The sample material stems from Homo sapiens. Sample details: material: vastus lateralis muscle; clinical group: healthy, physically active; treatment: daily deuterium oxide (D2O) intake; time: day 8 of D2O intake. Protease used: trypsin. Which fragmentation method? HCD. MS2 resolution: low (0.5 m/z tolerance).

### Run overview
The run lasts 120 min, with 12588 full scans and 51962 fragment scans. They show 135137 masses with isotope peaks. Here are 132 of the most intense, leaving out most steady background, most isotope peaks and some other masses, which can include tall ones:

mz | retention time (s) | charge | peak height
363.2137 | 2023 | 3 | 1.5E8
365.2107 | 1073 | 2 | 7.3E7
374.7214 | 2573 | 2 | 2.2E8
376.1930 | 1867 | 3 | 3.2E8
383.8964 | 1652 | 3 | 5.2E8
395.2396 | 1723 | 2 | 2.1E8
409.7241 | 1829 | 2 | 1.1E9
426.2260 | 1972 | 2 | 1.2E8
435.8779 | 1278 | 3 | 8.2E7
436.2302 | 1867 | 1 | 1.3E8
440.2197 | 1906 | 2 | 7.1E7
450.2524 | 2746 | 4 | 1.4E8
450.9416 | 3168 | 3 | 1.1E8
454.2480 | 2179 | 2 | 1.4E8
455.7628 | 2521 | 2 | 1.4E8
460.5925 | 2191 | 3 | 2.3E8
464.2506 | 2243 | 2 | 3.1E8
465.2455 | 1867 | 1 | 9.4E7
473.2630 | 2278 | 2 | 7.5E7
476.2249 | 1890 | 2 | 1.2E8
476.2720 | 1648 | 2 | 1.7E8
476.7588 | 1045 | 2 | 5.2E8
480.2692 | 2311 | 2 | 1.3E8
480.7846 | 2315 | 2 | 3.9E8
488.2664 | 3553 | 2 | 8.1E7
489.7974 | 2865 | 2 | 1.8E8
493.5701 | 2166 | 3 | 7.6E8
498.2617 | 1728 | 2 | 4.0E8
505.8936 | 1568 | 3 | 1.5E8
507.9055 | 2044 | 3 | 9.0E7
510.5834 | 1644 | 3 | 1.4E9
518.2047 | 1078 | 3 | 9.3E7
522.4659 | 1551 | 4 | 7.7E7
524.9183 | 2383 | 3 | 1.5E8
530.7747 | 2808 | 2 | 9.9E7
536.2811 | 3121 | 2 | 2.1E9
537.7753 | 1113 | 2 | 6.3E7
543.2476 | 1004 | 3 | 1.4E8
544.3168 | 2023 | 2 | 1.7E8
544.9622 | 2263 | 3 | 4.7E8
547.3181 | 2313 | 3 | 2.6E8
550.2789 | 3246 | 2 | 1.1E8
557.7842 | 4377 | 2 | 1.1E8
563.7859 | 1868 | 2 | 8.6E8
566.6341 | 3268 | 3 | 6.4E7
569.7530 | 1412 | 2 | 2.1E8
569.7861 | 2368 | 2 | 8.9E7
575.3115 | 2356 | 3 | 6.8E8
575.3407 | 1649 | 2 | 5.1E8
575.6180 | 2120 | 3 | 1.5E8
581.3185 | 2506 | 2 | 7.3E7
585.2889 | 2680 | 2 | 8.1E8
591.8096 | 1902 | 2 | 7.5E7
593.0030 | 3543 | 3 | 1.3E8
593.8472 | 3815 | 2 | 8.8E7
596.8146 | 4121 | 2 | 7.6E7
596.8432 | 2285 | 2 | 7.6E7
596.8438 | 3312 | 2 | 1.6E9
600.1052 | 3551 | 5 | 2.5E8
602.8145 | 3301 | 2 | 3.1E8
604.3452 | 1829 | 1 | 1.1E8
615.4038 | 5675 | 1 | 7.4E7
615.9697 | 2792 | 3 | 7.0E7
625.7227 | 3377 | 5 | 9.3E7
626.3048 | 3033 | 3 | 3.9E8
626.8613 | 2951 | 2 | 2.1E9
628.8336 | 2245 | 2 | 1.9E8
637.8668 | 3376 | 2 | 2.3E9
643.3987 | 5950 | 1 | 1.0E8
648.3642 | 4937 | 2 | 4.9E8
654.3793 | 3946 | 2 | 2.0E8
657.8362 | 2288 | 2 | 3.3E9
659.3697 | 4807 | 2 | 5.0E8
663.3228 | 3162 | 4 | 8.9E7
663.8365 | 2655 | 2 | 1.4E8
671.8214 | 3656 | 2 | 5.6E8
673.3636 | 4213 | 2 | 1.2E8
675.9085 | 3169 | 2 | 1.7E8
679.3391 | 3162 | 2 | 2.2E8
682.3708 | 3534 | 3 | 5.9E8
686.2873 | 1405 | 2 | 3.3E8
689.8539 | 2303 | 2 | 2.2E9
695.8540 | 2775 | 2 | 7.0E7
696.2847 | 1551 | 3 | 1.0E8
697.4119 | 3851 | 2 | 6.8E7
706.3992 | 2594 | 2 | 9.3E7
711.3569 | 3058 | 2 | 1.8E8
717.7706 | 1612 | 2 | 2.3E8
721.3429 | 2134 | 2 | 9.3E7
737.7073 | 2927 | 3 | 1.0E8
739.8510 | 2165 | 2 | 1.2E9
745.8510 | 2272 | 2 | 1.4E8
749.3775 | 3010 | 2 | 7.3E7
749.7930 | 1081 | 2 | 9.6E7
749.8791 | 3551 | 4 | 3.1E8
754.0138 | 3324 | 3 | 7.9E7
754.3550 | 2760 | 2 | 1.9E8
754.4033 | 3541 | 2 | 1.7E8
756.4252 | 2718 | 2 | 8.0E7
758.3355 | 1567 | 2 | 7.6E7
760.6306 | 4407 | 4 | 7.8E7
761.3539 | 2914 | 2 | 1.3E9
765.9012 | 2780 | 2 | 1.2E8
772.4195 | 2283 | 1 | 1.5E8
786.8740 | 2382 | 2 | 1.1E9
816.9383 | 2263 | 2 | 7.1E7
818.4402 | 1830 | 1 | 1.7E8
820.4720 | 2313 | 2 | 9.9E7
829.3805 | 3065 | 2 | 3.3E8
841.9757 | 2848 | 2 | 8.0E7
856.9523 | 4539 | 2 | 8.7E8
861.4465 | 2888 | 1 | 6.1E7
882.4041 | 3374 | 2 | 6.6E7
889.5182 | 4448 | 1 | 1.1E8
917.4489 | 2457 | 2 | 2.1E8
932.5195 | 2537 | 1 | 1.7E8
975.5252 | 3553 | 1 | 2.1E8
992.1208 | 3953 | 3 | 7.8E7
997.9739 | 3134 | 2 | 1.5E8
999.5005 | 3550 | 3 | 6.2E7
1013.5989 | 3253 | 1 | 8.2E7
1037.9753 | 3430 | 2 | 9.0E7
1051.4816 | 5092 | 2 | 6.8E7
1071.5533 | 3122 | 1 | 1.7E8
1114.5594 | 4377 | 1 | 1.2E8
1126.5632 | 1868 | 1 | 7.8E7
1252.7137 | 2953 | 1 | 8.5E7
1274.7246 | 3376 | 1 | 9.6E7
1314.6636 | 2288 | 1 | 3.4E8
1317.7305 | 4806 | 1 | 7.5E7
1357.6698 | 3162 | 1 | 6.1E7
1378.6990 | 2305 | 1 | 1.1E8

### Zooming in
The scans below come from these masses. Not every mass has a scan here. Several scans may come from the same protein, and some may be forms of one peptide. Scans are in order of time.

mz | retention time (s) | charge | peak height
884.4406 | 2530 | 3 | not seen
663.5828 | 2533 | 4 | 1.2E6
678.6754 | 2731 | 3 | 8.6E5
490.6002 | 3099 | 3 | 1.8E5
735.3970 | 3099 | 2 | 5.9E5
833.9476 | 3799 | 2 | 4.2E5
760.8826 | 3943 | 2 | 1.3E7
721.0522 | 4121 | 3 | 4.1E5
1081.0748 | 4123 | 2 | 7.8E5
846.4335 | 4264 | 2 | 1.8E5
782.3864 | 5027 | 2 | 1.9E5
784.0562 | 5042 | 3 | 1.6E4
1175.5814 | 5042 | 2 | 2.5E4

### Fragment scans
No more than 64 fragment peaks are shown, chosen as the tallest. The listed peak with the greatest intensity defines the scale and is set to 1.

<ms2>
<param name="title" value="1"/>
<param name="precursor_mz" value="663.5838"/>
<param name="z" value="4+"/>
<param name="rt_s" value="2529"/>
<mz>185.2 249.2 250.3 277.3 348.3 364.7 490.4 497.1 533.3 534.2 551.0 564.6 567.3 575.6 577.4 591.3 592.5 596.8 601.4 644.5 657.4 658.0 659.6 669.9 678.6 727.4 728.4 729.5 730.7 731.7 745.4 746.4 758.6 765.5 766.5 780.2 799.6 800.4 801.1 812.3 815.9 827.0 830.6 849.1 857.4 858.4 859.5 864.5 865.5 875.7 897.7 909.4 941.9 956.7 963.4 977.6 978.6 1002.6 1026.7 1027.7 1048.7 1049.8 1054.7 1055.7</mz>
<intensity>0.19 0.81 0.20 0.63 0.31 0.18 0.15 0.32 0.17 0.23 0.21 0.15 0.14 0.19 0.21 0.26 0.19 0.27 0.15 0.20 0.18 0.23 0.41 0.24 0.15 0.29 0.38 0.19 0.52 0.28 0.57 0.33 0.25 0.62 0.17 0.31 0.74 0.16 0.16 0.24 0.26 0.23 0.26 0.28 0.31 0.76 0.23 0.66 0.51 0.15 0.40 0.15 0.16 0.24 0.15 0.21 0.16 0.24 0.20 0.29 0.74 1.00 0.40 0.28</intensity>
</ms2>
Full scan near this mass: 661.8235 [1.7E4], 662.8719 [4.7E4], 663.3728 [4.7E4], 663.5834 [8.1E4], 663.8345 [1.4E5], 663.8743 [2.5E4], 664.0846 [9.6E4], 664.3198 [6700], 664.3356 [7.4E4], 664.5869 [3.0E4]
Interpretation: [+43.0058]-ARPEFTLPVHFYGHVEHTSQGAK (prob. 75%)
Protein: Glycogen phosphorylase, muscle form (PYGM, P11217), if the peptide is right
Fragment annotation:
* 490.4 = y5
* 591.3 = y6 +T
* 728.4 = y7 +H
* 857.4 = y8 +E
* 657.4 = y12^2+
* 730.7 = y13^2+ +F
* 799.6 = y14^2+ +H
* 849.1 = y15^2+ +V
* 897.7 = y16^2+ +P
* 249.2 = b4^2+
* 644.5 = b5 +F
* 745.4 = b6 +T
* 858.4 = b7 +L
* 1054.7 = b9 +PV
* 669.9 = b11^2+ +HF
* 780.2 = b13^2+ +YG
* 727.4 = b6-H2O
* 729.5 = y7 isotope
* 746.4 = b6 isotope
* 859.5 = b7 isotope
* 1055.7 = b9 isotope

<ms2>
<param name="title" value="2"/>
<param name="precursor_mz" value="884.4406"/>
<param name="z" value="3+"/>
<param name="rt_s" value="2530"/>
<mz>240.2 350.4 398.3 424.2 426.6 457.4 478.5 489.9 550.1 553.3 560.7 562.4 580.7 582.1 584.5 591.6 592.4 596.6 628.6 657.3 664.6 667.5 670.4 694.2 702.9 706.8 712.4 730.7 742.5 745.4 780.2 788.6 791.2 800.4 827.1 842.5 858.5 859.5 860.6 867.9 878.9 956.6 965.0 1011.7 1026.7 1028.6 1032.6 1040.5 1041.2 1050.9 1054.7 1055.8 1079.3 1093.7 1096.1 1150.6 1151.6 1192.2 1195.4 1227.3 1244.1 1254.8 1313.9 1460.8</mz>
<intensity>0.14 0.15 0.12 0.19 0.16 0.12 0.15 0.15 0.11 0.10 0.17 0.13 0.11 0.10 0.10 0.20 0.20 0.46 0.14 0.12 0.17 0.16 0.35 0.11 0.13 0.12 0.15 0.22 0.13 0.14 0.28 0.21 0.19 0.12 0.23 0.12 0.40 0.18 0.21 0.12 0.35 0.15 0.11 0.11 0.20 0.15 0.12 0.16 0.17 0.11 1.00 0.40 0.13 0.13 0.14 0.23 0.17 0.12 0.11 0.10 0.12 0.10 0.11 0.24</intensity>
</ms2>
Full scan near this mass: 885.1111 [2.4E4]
Interpretation: [+43.0058]-ARPEFTLPVHFYGHVEHTSQGAK (prob. 80%)
Protein: Glycogen phosphorylase, muscle form (PYGM, P11217), if the peptide is right
Fragment annotation:
* 591.6 = y6
* 956.6 = y9 +VEH
* 1093.7 = y10 +H
* 1150.6 = y11 +G
* 1313.9 = y12 +Y
* 657.3 = y12^2+
* 1460.8 = y13 +F
* 745.4 = b6
* 858.5 = b7 +L
* 478.5 = b8^2+ +P
* 1054.7 = b9 +V
* 596.6 = b10^2+ +H
* 780.2 = b13^2+ +FYG
* 742.5 = b12-H2O^2+
* 1026.7 = a9
* 878.9 = precursor-H2O^3+
* 859.5 = b7 isotope
* 1055.8 = b9 isotope
* 1151.6 = y11 isotope

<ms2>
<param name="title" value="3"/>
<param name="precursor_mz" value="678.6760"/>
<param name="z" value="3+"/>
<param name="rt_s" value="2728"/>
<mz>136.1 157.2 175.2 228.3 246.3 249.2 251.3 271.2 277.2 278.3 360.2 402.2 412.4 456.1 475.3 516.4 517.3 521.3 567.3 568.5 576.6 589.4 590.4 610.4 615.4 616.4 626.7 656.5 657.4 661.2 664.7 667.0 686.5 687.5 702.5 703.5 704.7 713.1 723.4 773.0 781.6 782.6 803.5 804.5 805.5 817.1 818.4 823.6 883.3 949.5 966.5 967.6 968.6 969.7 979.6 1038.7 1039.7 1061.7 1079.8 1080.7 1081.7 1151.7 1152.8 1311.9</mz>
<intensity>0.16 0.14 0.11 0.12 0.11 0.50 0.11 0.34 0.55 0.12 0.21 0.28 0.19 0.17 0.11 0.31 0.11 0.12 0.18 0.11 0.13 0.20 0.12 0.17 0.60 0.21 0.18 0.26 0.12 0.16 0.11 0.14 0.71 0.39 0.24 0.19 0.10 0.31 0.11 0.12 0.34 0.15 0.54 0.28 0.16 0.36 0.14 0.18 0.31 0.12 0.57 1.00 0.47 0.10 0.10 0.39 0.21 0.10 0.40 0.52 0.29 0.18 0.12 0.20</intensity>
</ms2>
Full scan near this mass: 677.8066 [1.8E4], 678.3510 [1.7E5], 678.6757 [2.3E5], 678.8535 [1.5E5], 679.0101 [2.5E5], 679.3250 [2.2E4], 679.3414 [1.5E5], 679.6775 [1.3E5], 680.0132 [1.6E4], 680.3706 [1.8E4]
Interpretation: [+43.0058]-INMAHLC[+57.0215]IAGSHAVNGVAR (prob. 85%)
Protein: Glycogen phosphorylase, muscle form (PYGM, P11217)
Fragment annotation:
* 175.2 = y1 +R
* 246.3 = y2 +A
* 516.4 = y5 +NGV
* 615.4 = y6 +V
* 686.5 = y7 +A
* 823.6 = y8 +H
* 412.4 = y8^2+
* 456.1 = y9^2+ +S
* 967.6 = y10 +G
* 1038.7 = y11 +A
* 1151.7 = y12 +I
* 576.6 = y12^2+
* 656.5 = y13^2+ +C[+57.0215]
* 713.1 = y14^2+ +L
* 781.6 = y15^2+ +H
* 521.3 = y15^3+
* 157.2 = b1 +[+43.0058]-I
* 271.2 = b2 +N
* 610.4 = b5 +MAH
* 723.4 = b6 +L
* 883.3 = b7 +C[+57.0215]
* 949.5 = y10-H2O
* 567.3 = y12-H2O^2+
* 979.6 = b8-NH3
* 402.2 = b3 or y4
* 817.1 = y16^2+ or b15^2+
* 517.3 = y5 isotope
* 616.4 = y6 isotope
* 687.5 = y7 isotope
* 968.6 = y10 isotope
* 1039.7 = y11 isotope
* 1152.8 = y12 isotope

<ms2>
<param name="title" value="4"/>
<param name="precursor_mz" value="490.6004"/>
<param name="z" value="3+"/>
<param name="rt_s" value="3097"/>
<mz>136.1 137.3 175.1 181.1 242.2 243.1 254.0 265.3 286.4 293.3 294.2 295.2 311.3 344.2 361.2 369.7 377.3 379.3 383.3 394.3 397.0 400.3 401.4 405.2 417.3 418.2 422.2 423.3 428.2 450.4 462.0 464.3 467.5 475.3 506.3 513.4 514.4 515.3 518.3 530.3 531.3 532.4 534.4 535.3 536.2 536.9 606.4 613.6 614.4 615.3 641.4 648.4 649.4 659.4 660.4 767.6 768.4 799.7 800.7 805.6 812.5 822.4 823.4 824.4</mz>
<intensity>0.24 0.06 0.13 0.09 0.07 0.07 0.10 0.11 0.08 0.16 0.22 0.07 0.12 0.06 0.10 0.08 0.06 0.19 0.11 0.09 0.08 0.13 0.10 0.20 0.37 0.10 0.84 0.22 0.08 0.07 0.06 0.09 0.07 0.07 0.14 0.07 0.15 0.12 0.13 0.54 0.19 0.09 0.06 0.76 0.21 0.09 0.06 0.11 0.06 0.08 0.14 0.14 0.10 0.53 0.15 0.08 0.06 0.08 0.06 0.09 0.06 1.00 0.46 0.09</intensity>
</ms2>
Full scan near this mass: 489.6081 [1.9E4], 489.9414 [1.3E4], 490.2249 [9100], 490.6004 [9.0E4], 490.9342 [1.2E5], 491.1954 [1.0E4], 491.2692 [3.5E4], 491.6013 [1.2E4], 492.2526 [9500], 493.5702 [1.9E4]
Interpretation: [+43.0058]-HLQIIYEINQR (prob. 90%)
Protein: Glycogen phosphorylase, muscle form (PYGM, P11217)
Fragment annotation:
* 175.1 = y1 +R
* 417.3 = y3 +NQ
* 530.3 = y4 +I
* 659.4 = y5 +E
* 822.4 = y6 +Y
* 181.1 = b1 +[+43.0058]-H
* 294.2 = b2 +L
* 422.2 = b3 +Q
* 535.3 = b4 +I
* 400.3 = y3-NH3
* 513.4 = y4-NH3
* 641.4 = y5-H2O
* 405.2 = b3-NH3
* 394.3 = a3
* 518.3 = b4-NH3 or b8-H2O^2+
* 648.4 = b5 or b10^2+
* 136.1 = Imm-Y
* 418.2 = y3 isotope
* 423.3 = b3 isotope
* 531.3 = y4 isotope
* 536.2 = b4 isotope
* 660.4 = y5 isotope
* 823.4 = y6 isotope

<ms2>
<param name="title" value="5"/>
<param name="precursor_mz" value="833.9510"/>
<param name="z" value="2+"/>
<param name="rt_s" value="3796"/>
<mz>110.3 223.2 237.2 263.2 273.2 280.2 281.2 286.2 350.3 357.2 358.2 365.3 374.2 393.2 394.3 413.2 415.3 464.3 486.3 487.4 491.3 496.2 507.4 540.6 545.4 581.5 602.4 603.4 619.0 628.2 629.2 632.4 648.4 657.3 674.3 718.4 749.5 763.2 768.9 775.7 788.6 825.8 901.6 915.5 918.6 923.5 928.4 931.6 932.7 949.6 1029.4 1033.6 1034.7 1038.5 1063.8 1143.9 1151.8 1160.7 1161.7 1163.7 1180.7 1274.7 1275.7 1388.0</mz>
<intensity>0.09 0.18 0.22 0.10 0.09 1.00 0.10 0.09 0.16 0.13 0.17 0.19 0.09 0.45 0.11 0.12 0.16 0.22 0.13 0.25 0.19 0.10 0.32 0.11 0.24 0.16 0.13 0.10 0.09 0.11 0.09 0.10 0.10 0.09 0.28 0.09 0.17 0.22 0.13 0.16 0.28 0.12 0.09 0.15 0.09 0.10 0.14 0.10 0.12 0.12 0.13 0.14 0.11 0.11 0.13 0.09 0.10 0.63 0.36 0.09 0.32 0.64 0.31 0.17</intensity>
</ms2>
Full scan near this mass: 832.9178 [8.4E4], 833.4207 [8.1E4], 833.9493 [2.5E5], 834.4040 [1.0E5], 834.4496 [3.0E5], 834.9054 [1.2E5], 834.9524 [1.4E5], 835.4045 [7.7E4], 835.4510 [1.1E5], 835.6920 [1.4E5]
Interpretation: [+43.0058]-VHINPNSLFDIQVK (prob. 85%)
Protein: Glycogen phosphorylase, muscle form (PYGM, P11217)
Fragment annotation:
* 374.2 = y3 +QVK
* 487.4 = y4 +I
* 602.4 = y5 +D
* 749.5 = y6 +F
* 949.6 = y8 +SL
* 1063.8 = y9 +N
* 1160.7 = y10 +P
* 1274.7 = y11 +N
* 1388.0 = y12 +I
* 763.2 = y13^2+ +H
* 280.2 = b2 +[+43.0058]-VH
* 393.2 = b3 +I
* 507.4 = b4 +N
* 718.4 = b6 +PN
* 918.6 = b8 +SL
* 1180.7 = b10 +FD
* 357.2 = y3-NH3
* 931.6 = y8-H2O
* 932.7 = y8-NH3
* 788.6 = b7-NH3
* 901.6 = b8-NH3
* 1163.7 = b10-NH3
* 365.3 = a3
* 110.3 = Imm-H
* 394.3 = b3 isotope
* 1161.7 = y10 isotope
* 1275.7 = y11 isotope

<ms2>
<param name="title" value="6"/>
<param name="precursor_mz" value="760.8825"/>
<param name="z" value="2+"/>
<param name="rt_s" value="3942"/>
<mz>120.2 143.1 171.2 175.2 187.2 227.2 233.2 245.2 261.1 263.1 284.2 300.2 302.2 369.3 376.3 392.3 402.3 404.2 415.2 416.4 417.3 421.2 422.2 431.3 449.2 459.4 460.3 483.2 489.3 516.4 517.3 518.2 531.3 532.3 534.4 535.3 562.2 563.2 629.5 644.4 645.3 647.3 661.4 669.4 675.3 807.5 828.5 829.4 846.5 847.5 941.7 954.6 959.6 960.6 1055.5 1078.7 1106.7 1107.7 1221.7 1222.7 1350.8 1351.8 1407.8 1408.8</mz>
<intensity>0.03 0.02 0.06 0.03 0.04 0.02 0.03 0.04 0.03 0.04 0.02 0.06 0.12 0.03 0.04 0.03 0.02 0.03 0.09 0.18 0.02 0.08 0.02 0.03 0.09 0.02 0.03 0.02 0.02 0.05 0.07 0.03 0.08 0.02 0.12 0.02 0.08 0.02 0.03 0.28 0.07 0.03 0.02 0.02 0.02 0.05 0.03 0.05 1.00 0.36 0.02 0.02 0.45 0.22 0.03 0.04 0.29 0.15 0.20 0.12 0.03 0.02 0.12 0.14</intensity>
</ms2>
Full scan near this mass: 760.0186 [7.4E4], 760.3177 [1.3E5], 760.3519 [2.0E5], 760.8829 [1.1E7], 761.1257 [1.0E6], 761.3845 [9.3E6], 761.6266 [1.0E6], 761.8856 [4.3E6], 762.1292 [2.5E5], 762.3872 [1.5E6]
Interpretation: IGEDFISDLDQLR (prob. 99%)
Protein: Glycogen phosphorylase, muscle form (PYGM, P11217)
Fragment annotation:
* 175.2 = y1 +R
* 416.4 = y3 +QL
* 531.3 = y4 +D
* 644.4 = y5 +L
* 846.5 = y7 +SD
* 959.6 = y8 +I
* 1106.7 = y9 +F
* 1221.7 = y10 +D
* 1350.8 = y11 +E
* 1407.8 = y12 +G
* 171.2 = b2 +IG
* 300.2 = b3 +E
* 415.2 = b4 +D
* 562.2 = b5 +F
* 675.3 = b6 +I
* 828.5 = y7-H2O
* 829.4 = y7-NH3
* 941.7 = y8-H2O
* 143.1 = a2
* 534.4 = a5
* 120.2 = Imm-F
* 417.3 = y3 isotope
* 532.3 = y4 isotope
* 563.2 = b5 isotope
* 645.3 = y5 isotope
* 847.5 = y7 isotope
* 960.6 = y8 isotope
* 1107.7 = y9 isotope
* 1222.7 = y10 isotope
* 1351.8 = y11 isotope

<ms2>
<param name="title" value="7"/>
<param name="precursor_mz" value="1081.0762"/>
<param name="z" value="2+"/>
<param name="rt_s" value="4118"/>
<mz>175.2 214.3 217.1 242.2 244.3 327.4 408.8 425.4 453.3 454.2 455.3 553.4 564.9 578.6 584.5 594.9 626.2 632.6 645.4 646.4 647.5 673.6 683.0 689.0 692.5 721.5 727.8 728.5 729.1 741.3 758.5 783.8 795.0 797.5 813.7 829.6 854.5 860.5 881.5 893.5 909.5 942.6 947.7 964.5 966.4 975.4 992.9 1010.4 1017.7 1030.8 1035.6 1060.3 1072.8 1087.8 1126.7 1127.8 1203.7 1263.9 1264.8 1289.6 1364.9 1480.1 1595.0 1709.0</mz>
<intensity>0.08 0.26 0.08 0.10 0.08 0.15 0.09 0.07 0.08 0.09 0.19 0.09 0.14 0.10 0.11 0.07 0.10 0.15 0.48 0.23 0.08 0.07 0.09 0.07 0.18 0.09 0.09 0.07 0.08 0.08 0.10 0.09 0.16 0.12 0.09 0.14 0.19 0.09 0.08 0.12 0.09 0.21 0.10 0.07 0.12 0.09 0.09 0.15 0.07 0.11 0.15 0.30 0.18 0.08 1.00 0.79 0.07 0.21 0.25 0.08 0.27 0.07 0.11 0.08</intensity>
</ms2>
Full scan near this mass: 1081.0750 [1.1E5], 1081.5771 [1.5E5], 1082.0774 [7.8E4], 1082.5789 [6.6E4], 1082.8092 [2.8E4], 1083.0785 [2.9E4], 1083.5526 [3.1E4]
Interpretation: [+43.0058]-VAIQLNDTHPSLAIPELMR (prob. 85%)
Protein: Glycogen phosphorylase, muscle form (PYGM, P11217)
Fragment annotation:
* 175.2 = y1 +R
* 645.4 = y5
* 758.5 = y6 +I
* 829.6 = y7 +A
* 942.6 = y8 +L
* 1126.7 = y10 +PS
* 1263.9 = y11 +H
* 632.6 = y11^2+
* 1364.9 = y12 +T
* 683.0 = y12^2+
* 1010.4 = y18^2+
* 214.3 = b2 +[+43.0058]-VA
* 327.4 = b3 +I
* 455.3 = b4 +Q
* 797.5 = b7 +LND
* 1035.6 = b9 +TH
* 881.5 = b8-NH3
* 1017.7 = b9-H2O
* 646.4 = y5 isotope
* 1127.8 = y10 isotope

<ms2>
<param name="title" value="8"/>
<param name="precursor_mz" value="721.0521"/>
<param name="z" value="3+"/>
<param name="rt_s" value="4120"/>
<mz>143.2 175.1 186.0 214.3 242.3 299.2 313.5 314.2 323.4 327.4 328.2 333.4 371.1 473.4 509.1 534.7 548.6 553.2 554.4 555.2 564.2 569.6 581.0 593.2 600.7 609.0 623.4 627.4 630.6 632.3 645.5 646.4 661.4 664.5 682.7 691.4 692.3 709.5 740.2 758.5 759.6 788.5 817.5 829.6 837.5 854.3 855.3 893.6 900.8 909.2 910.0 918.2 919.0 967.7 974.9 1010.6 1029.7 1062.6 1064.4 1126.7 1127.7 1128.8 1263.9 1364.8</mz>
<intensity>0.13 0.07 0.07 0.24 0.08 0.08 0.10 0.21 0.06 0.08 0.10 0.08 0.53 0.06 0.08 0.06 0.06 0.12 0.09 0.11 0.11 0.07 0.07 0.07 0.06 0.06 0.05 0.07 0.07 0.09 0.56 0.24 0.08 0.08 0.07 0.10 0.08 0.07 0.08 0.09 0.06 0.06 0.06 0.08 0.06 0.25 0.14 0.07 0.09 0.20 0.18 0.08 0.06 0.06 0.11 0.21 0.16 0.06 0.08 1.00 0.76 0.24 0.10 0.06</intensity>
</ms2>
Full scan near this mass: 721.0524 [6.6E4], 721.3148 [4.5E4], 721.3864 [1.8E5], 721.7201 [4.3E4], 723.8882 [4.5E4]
The same neutral mass as scan 7, in a different charge state and at about the same time. Recurring here: that scan's y1, y5, y6, y7, y10, y11, y11^2+ and y12.
Interpretation: [+43.0058]-VAIQLNDTHPSLAIPELMR (prob. 85%)
Protein: Glycogen phosphorylase, muscle form (PYGM, P11217)
Fragment annotation:
* 175.1 = y1 +R
* 645.5 = y5
* 323.4 = y5^2+
* 758.5 = y6 +I
* 829.6 = y7 +A
* 1029.7 = y9 +SL
* 1126.7 = y10 +P
* 564.2 = y10^2+
* 1263.9 = y11 +H
* 632.3 = y11^2+
* 1364.8 = y12 +T
* 854.3 = y15^2+ +LND
* 918.2 = y16^2+ +Q
* 974.9 = y17^2+ +I
* 143.2 = b1 +[+43.0058]-V
* 214.3 = b2 +A
* 327.4 = b3 +I
* 627.4 = y5-H2O
* 788.5 = y14-H2O^2+
* 909.2 = y16-H2O^2+
* 664.5 = b6-H2O
* 646.4 = y5 isotope
* 1127.7 = y10 isotope

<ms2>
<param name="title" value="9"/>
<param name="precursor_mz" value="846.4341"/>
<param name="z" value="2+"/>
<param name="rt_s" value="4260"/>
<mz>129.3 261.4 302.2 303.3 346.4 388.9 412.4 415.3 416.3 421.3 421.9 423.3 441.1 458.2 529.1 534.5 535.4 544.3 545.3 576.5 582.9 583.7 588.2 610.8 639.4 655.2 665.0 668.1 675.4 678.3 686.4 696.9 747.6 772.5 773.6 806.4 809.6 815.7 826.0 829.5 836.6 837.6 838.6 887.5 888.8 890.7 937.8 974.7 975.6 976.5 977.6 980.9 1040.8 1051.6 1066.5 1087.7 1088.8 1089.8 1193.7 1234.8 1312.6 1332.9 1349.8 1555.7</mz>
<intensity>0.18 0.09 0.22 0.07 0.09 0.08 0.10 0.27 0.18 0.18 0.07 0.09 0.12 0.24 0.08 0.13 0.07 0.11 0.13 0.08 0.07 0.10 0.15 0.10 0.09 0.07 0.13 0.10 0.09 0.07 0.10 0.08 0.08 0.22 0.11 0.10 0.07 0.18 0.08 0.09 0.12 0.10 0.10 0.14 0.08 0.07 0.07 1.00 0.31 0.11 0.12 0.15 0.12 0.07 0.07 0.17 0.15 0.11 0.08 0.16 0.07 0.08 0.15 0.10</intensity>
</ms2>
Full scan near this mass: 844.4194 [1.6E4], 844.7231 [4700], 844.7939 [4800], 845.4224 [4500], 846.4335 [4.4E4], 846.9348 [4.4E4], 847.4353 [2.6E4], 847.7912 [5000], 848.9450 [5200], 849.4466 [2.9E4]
Interpretation: [+43.0058]-IGEDFISDLDQLRK (prob. 70%)
Protein: Glycogen phosphorylase, muscle form (PYGM, P11217), if the peptide is right
Fragment annotation:
* 772.5 = y6
* 887.5 = y7 +D
* 974.7 = y8 +S
* 1087.7 = y9 +I
* 1234.8 = y10 +F
* 1349.8 = y11 +D
* 675.4 = y11^2+
* 458.2 = b4
* 129.3 = a1 or y1-H2O
* 544.3 = y4 or y9^2+
* 773.6 = y6 isotope
* 975.6 = y8 isotope

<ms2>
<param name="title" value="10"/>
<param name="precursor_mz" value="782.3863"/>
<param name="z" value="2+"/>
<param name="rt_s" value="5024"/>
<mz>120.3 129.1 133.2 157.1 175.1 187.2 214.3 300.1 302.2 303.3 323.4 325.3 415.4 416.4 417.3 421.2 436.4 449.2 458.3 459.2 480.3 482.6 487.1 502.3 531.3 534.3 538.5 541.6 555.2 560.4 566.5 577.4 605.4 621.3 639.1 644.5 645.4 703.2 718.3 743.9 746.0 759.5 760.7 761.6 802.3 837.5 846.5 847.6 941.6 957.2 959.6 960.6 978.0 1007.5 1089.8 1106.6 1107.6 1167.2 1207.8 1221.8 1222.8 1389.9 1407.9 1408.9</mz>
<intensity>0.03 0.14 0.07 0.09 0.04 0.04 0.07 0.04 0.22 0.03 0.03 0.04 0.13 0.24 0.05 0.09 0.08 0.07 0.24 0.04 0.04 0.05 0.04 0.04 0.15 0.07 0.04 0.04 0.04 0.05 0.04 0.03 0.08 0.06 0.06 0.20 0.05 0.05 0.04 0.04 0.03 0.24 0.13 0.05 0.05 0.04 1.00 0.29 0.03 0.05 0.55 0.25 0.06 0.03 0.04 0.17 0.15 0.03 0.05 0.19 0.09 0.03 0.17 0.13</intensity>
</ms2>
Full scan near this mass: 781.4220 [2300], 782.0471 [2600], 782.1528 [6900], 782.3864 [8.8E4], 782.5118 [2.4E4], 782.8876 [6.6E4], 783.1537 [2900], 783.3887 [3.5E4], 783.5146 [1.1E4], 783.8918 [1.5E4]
Compared with scan 6, this peptide measures about 43.01 Da heavier. Recurring here: scan 6's y3, y4, y5, y7, y8, y9, y10 and y12. Moved by the same mass: that scan's b2 to 214.3, b4 to 458.3, b5 to 605.4, b6 to 718.3.
Interpretation: [+43.0058]-IGEDFISDLDQLR (prob. 85%)
Protein: Glycogen phosphorylase, muscle form (PYGM, P11217)
Fragment annotation:
* 175.1 = y1 +R
* 416.4 = y3 +QL
* 531.3 = y4 +D
* 644.5 = y5 +L
* 759.5 = y6 +D
* 846.5 = y7 +S
* 959.6 = y8 +I
* 480.3 = y8^2+
* 1106.6 = y9 +F
* 1221.8 = y10 +D
* 1407.9 = y12 +GE
* 157.1 = b1 +[+43.0058]-I
* 214.3 = b2 +G
* 458.3 = b4 +ED
* 605.4 = b5 +F
* 718.3 = b6 +I
* 941.6 = y8-H2O
* 1089.8 = y9-NH3
* 325.3 = b3-H2O
* 129.1 = a1
* 577.4 = a5
* 120.3 = Imm-F
* 417.3 = y3 isotope
* 459.2 = b4 isotope
* 645.4 = y5 isotope
* 760.7 = y6 isotope
* 847.6 = y7 isotope
* 960.6 = y8 isotope
* 1107.6 = y9 isotope
* 1222.8 = y10 isotope
* 1408.9 = y12 isotope

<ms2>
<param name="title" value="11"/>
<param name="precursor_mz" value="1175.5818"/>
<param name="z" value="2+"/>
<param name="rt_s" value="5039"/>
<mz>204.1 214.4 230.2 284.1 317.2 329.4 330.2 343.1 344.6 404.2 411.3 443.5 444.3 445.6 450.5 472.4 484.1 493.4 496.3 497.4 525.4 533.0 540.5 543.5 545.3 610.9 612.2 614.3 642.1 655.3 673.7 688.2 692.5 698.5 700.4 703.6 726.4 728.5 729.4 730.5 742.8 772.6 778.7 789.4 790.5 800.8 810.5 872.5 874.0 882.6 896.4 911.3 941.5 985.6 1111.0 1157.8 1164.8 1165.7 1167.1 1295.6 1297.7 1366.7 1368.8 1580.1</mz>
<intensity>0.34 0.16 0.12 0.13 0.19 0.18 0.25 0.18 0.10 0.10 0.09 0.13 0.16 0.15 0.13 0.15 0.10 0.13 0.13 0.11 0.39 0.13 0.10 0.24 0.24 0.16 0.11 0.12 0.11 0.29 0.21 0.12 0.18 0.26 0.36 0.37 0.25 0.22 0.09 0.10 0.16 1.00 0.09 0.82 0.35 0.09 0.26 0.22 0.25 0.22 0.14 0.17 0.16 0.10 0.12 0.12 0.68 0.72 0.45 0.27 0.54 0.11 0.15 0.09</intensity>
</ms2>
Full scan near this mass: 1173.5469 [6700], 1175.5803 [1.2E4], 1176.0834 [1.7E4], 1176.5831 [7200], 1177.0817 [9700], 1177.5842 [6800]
Interpretation: [+43.0058]-WVDTQVVLAMPYDTPVPGYR (prob. 90%)
Protein: Glycogen phosphorylase, muscle form (PYGM, P11217)
Fragment annotation:
* 789.4 = y7
* 1164.8 = y10 +PYD
* 1295.6 = y11 +M
* 1366.7 = y12 +A
* 230.2 = b1 +[+43.0058]-W
* 329.4 = b2 +V
* 444.3 = b3 +D
* 545.3 = b4 +T
* 772.6 = b6 +QV
* 655.3 = b5-H2O
* 1167.1 = precursor-H2O^2+
* 790.5 = y7 isotope

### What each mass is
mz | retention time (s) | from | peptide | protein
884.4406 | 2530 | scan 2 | [+43.0058]-ARPEFTLPVHFYGHVEHTSQGAK (uncertain) | PYGM, if the peptide is right
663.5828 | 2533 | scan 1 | [+43.0058]-ARPEFTLPVHFYGHVEHTSQGAK (uncertain) | PYGM, if the peptide is right
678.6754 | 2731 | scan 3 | [+43.0058]-INMAHLC[+57.0215]IAGSHAVNGVAR | PYGM
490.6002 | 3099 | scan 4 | [+43.0058]-HLQIIYEINQR | PYGM
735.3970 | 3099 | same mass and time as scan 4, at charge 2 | [+43.0058]-HLQIIYEINQR | PYGM
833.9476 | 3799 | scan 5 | [+43.0058]-VHINPNSLFDIQVK | PYGM
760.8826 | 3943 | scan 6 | IGEDFISDLDQLR | PYGM
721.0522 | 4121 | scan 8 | [+43.0058]-VAIQLNDTHPSLAIPELMR | PYGM
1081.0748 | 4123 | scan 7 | [+43.0058]-VAIQLNDTHPSLAIPELMR | PYGM
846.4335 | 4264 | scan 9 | [+43.0058]-IGEDFISDLDQLRK (uncertain) | PYGM, if the peptide is right
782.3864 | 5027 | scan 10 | [+43.0058]-IGEDFISDLDQLR | PYGM
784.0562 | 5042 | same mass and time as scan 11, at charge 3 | [+43.0058]-WVDTQVVLAMPYDTPVPGYR | PYGM
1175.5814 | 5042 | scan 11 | [+43.0058]-WVDTQVVLAMPYDTPVPGYR | PYGM

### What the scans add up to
- Scans 3, 4, 5, 6, 7, 8, 10 and 11: 6 peptides of Glycogen phosphorylase, muscle form (PYGM, P11217). These scans cover residues 216-235, 334-352, 400-410, 440-458, 508-520 and 556-569 of its 842 residues. Scans 1, 2 and 9 may belong here too.